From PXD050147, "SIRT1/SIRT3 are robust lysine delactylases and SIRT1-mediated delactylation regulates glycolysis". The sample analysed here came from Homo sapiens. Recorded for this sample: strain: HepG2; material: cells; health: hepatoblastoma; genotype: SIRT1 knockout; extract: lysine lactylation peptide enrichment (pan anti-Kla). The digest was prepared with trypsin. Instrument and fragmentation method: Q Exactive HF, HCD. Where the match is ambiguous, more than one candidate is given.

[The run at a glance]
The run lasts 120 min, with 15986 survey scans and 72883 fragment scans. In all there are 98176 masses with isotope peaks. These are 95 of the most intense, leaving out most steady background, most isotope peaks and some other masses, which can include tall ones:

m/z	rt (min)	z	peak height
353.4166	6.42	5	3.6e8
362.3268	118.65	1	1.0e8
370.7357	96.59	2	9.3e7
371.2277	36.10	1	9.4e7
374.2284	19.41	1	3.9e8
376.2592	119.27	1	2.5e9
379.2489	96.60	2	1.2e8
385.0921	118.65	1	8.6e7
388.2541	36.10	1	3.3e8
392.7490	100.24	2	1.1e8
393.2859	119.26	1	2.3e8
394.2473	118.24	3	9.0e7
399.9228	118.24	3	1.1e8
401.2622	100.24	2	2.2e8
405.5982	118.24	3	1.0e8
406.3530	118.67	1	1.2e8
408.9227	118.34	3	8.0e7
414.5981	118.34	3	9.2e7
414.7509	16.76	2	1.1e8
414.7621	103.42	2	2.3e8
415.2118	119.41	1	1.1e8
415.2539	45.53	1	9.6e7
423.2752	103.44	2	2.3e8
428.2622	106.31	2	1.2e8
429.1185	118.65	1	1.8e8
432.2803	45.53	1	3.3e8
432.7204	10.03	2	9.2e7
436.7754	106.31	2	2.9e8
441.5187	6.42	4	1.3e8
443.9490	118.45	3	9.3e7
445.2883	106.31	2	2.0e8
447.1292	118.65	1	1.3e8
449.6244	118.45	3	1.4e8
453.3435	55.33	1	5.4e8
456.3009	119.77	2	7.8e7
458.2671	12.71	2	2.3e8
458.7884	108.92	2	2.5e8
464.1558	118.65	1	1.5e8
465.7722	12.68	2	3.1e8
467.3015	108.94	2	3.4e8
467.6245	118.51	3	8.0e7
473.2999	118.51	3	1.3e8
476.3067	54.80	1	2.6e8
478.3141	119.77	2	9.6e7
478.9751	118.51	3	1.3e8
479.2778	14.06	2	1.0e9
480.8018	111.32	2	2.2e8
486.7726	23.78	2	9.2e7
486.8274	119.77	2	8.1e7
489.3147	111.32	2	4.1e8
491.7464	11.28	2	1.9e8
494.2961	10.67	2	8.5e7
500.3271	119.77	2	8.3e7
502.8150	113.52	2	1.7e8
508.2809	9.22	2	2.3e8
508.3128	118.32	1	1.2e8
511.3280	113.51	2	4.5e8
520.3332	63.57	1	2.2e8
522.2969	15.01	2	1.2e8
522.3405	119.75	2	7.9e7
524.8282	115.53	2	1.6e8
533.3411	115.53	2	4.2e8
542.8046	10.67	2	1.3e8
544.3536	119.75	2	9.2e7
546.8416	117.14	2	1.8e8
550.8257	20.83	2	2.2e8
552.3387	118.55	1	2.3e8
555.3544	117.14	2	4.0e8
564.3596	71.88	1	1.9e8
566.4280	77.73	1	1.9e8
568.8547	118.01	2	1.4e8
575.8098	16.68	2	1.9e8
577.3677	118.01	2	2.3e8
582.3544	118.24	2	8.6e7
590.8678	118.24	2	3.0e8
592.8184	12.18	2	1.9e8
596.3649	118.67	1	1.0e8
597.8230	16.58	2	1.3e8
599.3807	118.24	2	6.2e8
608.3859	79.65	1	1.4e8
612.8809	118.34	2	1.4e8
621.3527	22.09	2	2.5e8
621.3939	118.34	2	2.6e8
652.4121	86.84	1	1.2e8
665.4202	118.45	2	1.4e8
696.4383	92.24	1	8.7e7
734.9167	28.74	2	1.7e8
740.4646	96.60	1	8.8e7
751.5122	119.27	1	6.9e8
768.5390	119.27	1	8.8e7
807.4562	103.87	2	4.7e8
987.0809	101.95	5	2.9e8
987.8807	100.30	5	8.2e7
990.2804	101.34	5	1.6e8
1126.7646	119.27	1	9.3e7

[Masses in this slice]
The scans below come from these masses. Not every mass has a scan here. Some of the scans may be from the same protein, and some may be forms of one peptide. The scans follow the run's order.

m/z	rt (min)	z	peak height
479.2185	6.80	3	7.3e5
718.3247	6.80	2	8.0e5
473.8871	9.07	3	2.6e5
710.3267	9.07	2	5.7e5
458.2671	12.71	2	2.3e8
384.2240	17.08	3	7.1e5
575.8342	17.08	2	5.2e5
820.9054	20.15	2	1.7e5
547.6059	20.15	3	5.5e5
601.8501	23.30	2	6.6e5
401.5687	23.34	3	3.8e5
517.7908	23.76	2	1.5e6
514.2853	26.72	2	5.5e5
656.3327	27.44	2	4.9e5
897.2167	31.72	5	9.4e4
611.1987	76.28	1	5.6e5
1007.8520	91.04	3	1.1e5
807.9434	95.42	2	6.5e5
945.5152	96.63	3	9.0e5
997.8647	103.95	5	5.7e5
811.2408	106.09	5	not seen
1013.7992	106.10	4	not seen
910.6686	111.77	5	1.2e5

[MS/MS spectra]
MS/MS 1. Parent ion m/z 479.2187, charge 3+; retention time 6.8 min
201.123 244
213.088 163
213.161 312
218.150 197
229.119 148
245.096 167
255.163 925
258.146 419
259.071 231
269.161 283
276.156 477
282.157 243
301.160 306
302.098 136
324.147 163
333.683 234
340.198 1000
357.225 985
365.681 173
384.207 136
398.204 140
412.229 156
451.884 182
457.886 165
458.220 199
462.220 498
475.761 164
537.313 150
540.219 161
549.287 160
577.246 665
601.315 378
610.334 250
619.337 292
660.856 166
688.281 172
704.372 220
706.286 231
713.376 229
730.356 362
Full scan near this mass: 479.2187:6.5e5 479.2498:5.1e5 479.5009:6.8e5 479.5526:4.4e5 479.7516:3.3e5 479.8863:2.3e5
Fragment matches: 276.16 [y2], 462.22 [y4], 577.25 [y5], 706.29 [y6], 540.22 [y9 2+], 357.23 [b2], 601.32 [b4], 301.16 [b4 2+], 730.36 [b5], 365.68 [b5 2+], 258.15 [y2-H2O], 688.28 [y6-H2O], 340.20 [b2-NH3], 537.31 [b4-CH4SO], 457.89 [prec-CH4SO 3+], 245.10 [internal PM[+15.9949]], 302.10 [internal EDG], 458.22 [prec-CH4SO 3+ isotope]
Candidate: K[+72.0211]RPM[+15.9949]EEDGEEK (confidence 0.90)
Source protein: Interleukin enhancer-binding factor 3 (ILF3, Q12906)

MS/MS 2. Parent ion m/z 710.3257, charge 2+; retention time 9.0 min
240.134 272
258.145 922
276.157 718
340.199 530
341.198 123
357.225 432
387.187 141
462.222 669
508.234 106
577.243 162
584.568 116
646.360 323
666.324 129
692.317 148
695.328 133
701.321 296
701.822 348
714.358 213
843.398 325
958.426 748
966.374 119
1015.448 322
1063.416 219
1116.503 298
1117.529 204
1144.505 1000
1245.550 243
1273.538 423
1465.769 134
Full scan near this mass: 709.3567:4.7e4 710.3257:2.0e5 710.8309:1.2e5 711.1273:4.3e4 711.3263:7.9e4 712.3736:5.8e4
Relative to scan 1, this peptide measures about 16.00 Da lighter. Shared peaks include that scan's b2, y2, y4 and y5. Shifted by that mass: that scan's b5 to 714.36.
Fragment matches: 276.16 [y2], 462.22 [y4], 577.24 [y5], 966.37 [y8], 1063.42 [y9], 357.23 [b2], 714.36 [b5], 843.40 [b6], 958.43 [b7], 1015.45 [b8], 508.23 [b8 2+], 1144.51 [b9], 1273.54 [b10], 258.15 [y2-H2O], 387.19 [y3-H2O], 340.20 [b2-NH3], 1116.50 [a9], 1245.55 [a10], 701.32 [prec-H2O 2+], 701.82 [prec-NH3 2+]
Candidate: K[+72.0211]RPMEEDGEEK (confidence 0.90)
Source protein: Interleukin enhancer-binding factor 3 (ILF3, Q12906)

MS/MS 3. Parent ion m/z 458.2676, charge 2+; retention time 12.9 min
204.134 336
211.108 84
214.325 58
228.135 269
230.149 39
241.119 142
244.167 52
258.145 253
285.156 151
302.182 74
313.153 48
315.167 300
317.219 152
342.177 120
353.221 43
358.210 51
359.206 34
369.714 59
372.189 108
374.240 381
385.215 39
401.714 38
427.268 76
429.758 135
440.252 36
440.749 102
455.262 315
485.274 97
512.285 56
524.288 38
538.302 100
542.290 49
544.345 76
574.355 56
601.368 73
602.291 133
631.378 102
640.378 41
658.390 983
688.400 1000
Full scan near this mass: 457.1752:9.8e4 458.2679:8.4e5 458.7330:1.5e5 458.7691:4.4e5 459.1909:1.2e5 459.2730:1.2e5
Fragment matches: 574.36 [y4], 688.40 [y5], 228.14 [b2], 342.18 [b3], 455.26 [b4], 385.22 [b6 2+], 211.11 [b2-NH3], 427.27 [a4], 542.29 [internal NLNK[+72.0211]]
Candidate: LNNLNK[+72.0211]K (confidence 0.35); else LNNLNKK[+72.0211] (confidence 0.25); else something unlisted (confidence 0.40)
Source protein: Shugoshin 2 (SGO2, Q562F6), if the peptide is right

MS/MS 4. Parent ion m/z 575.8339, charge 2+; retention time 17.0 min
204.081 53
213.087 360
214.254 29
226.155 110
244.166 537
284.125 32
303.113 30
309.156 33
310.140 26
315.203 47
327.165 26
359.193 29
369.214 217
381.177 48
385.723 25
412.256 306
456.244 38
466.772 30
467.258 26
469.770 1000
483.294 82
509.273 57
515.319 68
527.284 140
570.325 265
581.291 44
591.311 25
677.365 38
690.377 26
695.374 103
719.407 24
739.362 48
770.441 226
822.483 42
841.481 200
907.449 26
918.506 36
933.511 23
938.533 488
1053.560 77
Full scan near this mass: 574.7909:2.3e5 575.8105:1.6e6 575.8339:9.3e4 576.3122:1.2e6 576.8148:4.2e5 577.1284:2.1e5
Fragment matches: 515.32 [y4], 822.48 [y7], 466.77 [b9 2+], 933.51 [y8-NH3], 467.26 [y8-NH3 2+]
Candidate: SIQGIHPAKK[+72.0211] (confidence 0.35); else SIQGIHPAK[+72.0211]K (confidence 0.05); else something unlisted (confidence 0.60)
Source protein: RNA-binding protein 33 (RBM33, Q96EV2), if the peptide is right

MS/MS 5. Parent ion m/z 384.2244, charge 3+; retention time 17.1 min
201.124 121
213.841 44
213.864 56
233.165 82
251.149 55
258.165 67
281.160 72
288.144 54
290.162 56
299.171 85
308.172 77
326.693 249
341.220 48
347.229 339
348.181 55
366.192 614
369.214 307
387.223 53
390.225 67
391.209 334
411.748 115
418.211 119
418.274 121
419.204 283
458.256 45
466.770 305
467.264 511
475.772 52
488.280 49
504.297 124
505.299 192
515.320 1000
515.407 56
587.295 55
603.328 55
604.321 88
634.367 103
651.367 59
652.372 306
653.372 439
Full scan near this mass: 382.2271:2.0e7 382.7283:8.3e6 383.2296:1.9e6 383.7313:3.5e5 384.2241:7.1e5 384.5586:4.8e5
Fragment matches: 347.23 [y2], 418.27 [y3], 515.32 [y4], 258.17 [y4 2+], 652.37 [y5], 326.69 [y5 2+], 411.75 [y7 2+], 475.77 [y8 2+], 201.12 [b2], 467.26 [y8-NH3 2+], 251.15 [internal IH], 299.17 [internal IQG], 308.17 [internal GIH], 369.21 [internal PAK[+72.0211]]
Candidate: SIQGIHPAK[+72.0211]K (confidence 0.70); else SIQGIHPAKK[+72.0211] (confidence 0.20)
Source protein: RNA-binding protein 33 (RBM33, Q96EV2)

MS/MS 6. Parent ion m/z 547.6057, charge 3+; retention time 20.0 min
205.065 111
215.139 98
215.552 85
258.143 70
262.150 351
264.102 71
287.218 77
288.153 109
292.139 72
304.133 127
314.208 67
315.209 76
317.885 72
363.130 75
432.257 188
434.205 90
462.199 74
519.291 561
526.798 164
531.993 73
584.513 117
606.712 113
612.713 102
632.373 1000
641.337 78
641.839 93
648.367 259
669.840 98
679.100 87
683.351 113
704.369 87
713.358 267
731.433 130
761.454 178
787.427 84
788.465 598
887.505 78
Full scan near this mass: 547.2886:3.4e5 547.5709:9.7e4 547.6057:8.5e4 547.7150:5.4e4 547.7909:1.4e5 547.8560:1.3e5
Fragment matches: 648.37 [y5], 761.45 [y6], 526.80 [y9 2+], 641.34 [y12 2+], 669.84 [y13 2+], 713.36 [y14 2+], 641.84 [y12 2+ isotope]
Candidate: TNSGGGDGPHISSK[+72.0211]VR (confidence 0.35); else something unlisted (confidence 0.65)
Source protein: RNA-binding protein 33 (RBM33, Q96EV2), if the peptide is right

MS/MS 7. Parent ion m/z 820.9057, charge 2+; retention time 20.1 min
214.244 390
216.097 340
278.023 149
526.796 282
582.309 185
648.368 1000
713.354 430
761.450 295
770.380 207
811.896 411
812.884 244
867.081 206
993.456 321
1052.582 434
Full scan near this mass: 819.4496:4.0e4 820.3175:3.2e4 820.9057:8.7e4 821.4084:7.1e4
Fragment matches: 648.37 [y5], 761.45 [y6], 1052.58 [y9], 526.80 [y9 2+], 713.35 [y14 2+], 770.38 [y15 2+], 216.10 [b2], 811.90 [prec-H2O 2+]
Candidate: TNSGGGDGPHISSK[+72.0211]VR (confidence 0.35); else something unlisted (confidence 0.65)
Source protein: RNA-binding protein 33 (RBM33, Q96EV2), if the peptide is right

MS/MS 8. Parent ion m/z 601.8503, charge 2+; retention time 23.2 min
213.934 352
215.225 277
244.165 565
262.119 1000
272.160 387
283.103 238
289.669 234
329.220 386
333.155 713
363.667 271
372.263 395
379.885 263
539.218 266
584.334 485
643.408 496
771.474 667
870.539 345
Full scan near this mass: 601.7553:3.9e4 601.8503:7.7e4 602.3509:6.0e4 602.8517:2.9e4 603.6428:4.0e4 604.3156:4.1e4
Fragment matches: 244.17 [y2], 372.26 [y3], 643.41 [y5], 771.47 [y6], 870.54 [y7], 262.12 [b3], 333.16 [b4], 272.16 [internal AK[+72.0211]], 329.22 [internal K[+72.0211]K]
Candidate: GGFAVQAK[+72.0211]KPK (confidence 0.70); else something unlisted (confidence 0.30)
Source protein: Ribosome biogenesis protein BRX1 homolog (BRIX1, Q8TDN6), if the peptide is right

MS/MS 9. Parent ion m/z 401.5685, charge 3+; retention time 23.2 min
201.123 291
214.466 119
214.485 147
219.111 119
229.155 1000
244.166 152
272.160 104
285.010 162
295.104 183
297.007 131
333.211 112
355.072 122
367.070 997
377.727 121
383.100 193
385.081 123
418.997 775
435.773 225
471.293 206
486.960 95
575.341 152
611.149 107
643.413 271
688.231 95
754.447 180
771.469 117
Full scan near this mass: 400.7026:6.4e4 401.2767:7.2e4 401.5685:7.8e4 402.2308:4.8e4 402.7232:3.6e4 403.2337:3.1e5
Fragment matches: 244.17 [y2], 643.41 [y5], 771.47 [y6], 435.77 [y7 2+], 471.29 [y8 2+], 754.45 [y6-NH3], 377.73 [y6-NH3 2+]
Candidate: GGFAVQAK[+72.0211]KPK (confidence 0.35); else GGFAVQAKK[+72.0211]PK (confidence 0.35); else something unlisted (confidence 0.30)
Source protein: Ribosome biogenesis protein BRX1 homolog (BRIX1, Q8TDN6), if the peptide is right

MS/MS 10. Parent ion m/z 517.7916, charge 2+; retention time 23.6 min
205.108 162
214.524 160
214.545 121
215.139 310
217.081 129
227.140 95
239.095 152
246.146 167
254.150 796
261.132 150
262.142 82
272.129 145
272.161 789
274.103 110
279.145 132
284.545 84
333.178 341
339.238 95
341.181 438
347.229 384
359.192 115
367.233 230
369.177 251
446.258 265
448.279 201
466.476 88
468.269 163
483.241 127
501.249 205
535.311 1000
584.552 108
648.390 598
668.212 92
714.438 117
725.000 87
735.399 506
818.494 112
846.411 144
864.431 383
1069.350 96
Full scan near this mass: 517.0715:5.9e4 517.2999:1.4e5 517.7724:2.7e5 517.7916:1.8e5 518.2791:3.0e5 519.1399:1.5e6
Fragment matches: 347.23 [y2], 448.28 [y3], 535.31 [y4], 648.39 [y5], 818.49 [y7], 217.08 [b2], 274.10 [b3], 369.18 [b4-H2O]
Candidate: ESGLISTK[+72.0211]K (confidence 0.70); else ESGLISTKK[+72.0211] (confidence 0.05); else something unlisted (confidence 0.25)
Source protein: p21-activated protein kinase-interacting protein 1 (PAK1IP1, Q9NWT1), if the peptide is right

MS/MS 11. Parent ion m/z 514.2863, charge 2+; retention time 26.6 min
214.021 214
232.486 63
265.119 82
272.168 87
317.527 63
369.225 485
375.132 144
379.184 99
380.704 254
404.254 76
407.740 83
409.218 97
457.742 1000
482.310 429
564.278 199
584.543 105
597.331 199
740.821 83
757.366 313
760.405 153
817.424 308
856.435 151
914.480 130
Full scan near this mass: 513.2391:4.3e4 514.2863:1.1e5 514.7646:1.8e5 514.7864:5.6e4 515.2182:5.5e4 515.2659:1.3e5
Fragment matches: 404.25 [y3], 564.28 [y4], 760.41 [y6], 380.70 [y6 2+], 817.42 [y7], 409.22 [y7 2+], 914.48 [y8], 457.74 [y8 2+]
Candidate: IPGPVC[+57.0215]K[+72.0211]GK (confidence 0.80); else IPGPVC[+57.0215]KGK[+72.0211] (confidence 0.05); else something unlisted (confidence 0.15)
Source protein: Ribosome biogenesis protein BRX1 homolog (BRIX1, Q8TDN6)

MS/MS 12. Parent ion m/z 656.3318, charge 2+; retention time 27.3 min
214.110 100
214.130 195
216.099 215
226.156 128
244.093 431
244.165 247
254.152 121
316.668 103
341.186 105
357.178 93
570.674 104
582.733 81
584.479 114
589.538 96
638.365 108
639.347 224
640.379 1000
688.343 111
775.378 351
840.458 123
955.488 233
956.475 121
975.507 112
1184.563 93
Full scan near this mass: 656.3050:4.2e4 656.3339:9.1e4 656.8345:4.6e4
Fragment matches: 640.38 [y5], 840.46 [y7], 955.49 [y8], 244.09 [b2], 357.18 [b3], 216.10 [a2]
Candidate: NEIDAEPPAK[+72.0211]R (confidence 0.40); else something unlisted (confidence 0.60)
Source protein: Ribosome biogenesis protein BRX1 homolog (BRIX1, Q8TDN6), if the peptide is right

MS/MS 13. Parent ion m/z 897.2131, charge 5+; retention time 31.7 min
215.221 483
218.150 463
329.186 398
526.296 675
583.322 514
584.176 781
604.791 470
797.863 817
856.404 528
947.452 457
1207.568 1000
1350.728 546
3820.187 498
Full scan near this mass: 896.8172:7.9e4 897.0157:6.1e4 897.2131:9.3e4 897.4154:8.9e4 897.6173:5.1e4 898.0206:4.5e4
Fragment matches: no ion series assigned
Candidate: none found

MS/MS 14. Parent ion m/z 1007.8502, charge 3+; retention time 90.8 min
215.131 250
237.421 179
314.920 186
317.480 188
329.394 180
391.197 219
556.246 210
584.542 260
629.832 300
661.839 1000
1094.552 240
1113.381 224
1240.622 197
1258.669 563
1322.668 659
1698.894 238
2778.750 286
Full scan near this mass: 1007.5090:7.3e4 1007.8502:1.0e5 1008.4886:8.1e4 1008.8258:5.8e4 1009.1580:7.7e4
Fragment matches: 391.20 [y3], 1322.67 [y12], 661.84 [y12 2+], 1094.55 [b9], 1698.89 [b14], 1258.67 [y12-CH4SO]
Candidate: K[+72.0211]PKNENPVDYTVQIPPSTTYAITPM[+15.9949]K with an M+1 precursor (confidence 0.30); else KPK[+72.0211]NENPVDYTVQIPPSTTYAITPM[+15.9949]K with an M+1 precursor (confidence 0.10); else something unlisted (confidence 0.60)
Source protein: Interleukin enhancer-binding factor 3 (ILF3, Q12906), if the peptide is right

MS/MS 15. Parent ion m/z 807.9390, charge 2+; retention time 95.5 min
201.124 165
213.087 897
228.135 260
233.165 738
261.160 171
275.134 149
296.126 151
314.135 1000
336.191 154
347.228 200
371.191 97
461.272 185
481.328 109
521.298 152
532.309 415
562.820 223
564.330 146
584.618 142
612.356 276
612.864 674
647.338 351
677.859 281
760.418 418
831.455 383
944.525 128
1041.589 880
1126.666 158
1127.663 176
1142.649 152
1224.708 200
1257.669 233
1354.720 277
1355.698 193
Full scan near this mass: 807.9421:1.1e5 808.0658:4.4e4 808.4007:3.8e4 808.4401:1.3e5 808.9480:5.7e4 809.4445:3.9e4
Fragment matches: 347.23 [y2], 461.27 [y3], 532.31 [y4], 647.34 [y5], 760.42 [y6], 831.46 [y7], 1041.59 [y9], 521.30 [y9 2+], 1142.65 [y10], 1257.67 [y11], 1354.72 [y12], 677.86 [y12 2+], 261.16 [b2], 562.82 [y10-H2O 2+], 233.17 [a2], 213.09 [internal PD], 296.13 [internal PDT-H2O], 314.14 [internal PDT], 371.19 [internal ALDA]
Candidate: LFPDTPLALDANK[+72.0211]K (confidence 0.65); else LFPDTPLALDANKK[+72.0211] (confidence 0.05); else something unlisted (confidence 0.30)
Source protein: Interleukin enhancer-binding factor 3 (ILF3, Q12906), if the peptide is right

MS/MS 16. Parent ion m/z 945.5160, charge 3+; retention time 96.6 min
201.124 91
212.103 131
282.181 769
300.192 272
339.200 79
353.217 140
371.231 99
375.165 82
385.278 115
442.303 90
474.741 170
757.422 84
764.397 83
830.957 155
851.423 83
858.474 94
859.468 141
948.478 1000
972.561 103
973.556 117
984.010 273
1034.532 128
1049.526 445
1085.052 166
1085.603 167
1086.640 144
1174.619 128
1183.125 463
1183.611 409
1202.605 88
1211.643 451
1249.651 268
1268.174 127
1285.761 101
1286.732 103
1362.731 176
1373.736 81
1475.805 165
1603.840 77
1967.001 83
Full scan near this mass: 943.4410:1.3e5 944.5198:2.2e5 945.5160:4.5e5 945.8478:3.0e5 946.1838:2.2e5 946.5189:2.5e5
Fragment matches: 764.40 [y7], 851.42 [y8], 948.48 [y9], 474.74 [y9 2+], 1049.53 [y10], 1249.65 [y11], 1362.73 [y12], 1475.81 [y13], 1603.84 [y14], 1967.00 [y17], 984.01 [y17 2+], 1034.53 [y18 2+], 1085.05 [y19 2+], 1183.13 [y21 2+], 1211.64 [y22 2+], 1268.17 [y23 2+], 300.19 [b3], 1174.62 [y21-NH3 2+], 1202.61 [y22-H2O 2+], 282.18 [b3-H2O], 201.12 [internal SL], 371.23 [internal SLLG]
Candidate: VSLLGPVTTPEHQLLK[+72.0211]TPSSSSLSQR (confidence 0.90)
Source protein: Rac GTPase-activating protein 1 (RACGAP1, Q9H0H5)

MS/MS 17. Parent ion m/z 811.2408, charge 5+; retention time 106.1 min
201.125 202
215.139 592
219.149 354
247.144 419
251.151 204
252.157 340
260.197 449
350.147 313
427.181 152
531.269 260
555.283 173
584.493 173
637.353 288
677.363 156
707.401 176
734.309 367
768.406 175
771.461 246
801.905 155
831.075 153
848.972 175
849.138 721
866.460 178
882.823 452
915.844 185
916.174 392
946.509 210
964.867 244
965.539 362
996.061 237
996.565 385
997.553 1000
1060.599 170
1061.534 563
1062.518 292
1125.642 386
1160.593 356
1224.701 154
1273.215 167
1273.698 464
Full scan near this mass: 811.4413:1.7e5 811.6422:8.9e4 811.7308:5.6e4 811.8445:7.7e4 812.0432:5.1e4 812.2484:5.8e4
Fragment matches: 260.20 [y2], 771.46 [y6], 997.55 [y8], 1125.64 [y9], 1224.70 [y10], 996.06 [y16 2+], 1273.22 [y21 2+], 849.14 [y21 3+], 882.82 [y22 3+], 915.84 [y23 3+], 964.87 [y24 3+], 215.14 [b2], 677.36 [b6], 946.51 [b9], 1061.53 [b10], 531.27 [b10 2+], 1160.59 [b11], 201.13 [internal VT], 219.15 [internal VF-CO], 247.14 [internal VF], 350.15 [internal PHD], 427.18 [internal PAEE], 916.17 [y23 3+ isotope], 996.57 [y16 2+ isotope]
Candidate: TLLPHDPTADVFVTPAEEKPIEIQWVKPEPK[+72.0211]VDLK (confidence 0.35); else something unlisted (confidence 0.65)
Source protein: Ribosome biogenesis protein BRX1 homolog (BRIX1, Q8TDN6), if the peptide is right

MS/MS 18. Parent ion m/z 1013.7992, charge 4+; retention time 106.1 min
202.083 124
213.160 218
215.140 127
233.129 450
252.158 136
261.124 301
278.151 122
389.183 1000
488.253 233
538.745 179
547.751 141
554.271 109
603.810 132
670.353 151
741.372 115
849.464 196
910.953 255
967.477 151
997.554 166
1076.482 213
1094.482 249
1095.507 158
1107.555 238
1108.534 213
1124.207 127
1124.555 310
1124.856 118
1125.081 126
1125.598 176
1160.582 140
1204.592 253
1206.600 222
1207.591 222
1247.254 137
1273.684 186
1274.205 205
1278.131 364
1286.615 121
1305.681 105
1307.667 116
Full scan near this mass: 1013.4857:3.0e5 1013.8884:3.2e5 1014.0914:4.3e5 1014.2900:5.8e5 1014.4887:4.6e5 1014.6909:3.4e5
Fragment matches: 997.55 [y8], 215.14 [b2], 1160.58 [b11], 1307.67 [b12], 967.48 [b18 2+]
Candidate: TLLPHDPTADVFVTPAEEKPIEIQWVKPEPKVDLK[+72.0211] (confidence 0.25); else TLLPHDPTADVFVTPAEEKPIEIQWVKPEPK[+72.0211]VDLK (confidence 0.10); else something unlisted (confidence 0.65)
Source protein: Ribosome biogenesis protein BRX1 homolog (BRIX1, Q8TDN6), if the peptide is right

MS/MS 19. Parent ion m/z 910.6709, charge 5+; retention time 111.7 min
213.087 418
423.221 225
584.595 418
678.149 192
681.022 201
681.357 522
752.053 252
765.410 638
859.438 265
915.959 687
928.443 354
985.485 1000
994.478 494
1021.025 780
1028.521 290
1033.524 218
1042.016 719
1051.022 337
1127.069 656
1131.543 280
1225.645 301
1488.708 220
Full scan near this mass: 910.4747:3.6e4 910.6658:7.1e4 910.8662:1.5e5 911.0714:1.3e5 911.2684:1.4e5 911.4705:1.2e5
Fragment matches: 765.41 [y6], 915.96 [y16 2+], 1021.03 [y18 2+], 681.02 [y18 3+], 1127.07 [y20 2+], 994.48 [b17 2+], 1051.02 [b18 2+], 1033.52 [y9-NH3], 928.44 [b16-H2O 2+], 985.49 [b17-H2O 2+], 1042.02 [b18-H2O 2+], 213.09 [internal PD], 423.22 [internal PDPI]
Candidate: EPILNIHDLTQIHSDM[+15.9949]NLPVPDPILLTNSHDGLDGPTYK[+72.0211]K (confidence 0.25); else EPILNIHDLTQIHSDM[+15.9949]NLPVPDPILLTNSHDGLDGPTYKK[+72.0211] (confidence 0.10); else something unlisted (confidence 0.65)
Source protein: Proteasome activator complex subunit 3 (PSME3, P61289), if the peptide is right

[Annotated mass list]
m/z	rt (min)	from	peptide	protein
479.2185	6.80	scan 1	K[+72.0211]RPM[+15.9949]EEDGEEK	ILF3
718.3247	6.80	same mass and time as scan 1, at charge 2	K[+72.0211]RPM[+15.9949]EEDGEEK	ILF3
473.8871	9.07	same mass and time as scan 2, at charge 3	K[+72.0211]RPMEEDGEEK	ILF3
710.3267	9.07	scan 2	K[+72.0211]RPMEEDGEEK	ILF3
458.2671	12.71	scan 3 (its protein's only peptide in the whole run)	LNNLNK[+72.0211]K (only a guess)	SGO2, if the peptide is right (rests on one peptide)
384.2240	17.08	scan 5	SIQGIHPAK[+72.0211]K (site uncertain)	RBM33
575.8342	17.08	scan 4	SIQGIHPAKK[+72.0211] (only a guess)	RBM33, if the peptide is right
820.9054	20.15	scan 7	TNSGGGDGPHISSK[+72.0211]VR (only a guess)	RBM33, if the peptide is right
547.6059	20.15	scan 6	TNSGGGDGPHISSK[+72.0211]VR (only a guess)	RBM33, if the peptide is right
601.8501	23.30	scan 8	GGFAVQAK[+72.0211]KPK (uncertain)	BRIX1, if the peptide is right
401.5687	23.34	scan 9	GGFAVQAK[+72.0211]KPK (only a guess)	BRIX1, if the peptide is right
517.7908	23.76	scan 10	ESGLISTK[+72.0211]K (uncertain)	PAK1IP1, if the peptide is right
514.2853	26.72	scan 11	IPGPVC[+57.0215]K[+72.0211]GK (site uncertain)	BRIX1
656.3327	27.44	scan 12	NEIDAEPPAK[+72.0211]R (only a guess)	BRIX1, if the peptide is right
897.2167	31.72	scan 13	not assigned	-
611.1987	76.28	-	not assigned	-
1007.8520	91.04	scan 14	K[+72.0211]PKNENPVDYTVQIPPSTTYAITPM[+15.9949]K with an M+1 precursor (only a guess)	ILF3, if the peptide is right
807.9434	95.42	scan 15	LFPDTPLALDANK[+72.0211]K (uncertain)	ILF3, if the peptide is right
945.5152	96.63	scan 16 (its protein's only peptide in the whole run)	VSLLGPVTTPEHQLLK[+72.0211]TPSSSSLSQR	RACGAP1 (rests on one peptide)
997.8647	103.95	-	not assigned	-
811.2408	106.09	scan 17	TLLPHDPTADVFVTPAEEKPIEIQWVKPEPK[+72.0211]VDLK (only a guess)	BRIX1, if the peptide is right
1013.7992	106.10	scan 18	TLLPHDPTADVFVTPAEEKPIEIQWVKPEPKVDLK[+72.0211] (only a guess)	BRIX1, if the peptide is right
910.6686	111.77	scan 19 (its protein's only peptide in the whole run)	EPILNIHDLTQIHSDM[+15.9949]NLPVPDPILLTNSHDGLDGPTYK[+72.0211]K (only a guess)	PSME3, if the peptide is right (rests on one peptide)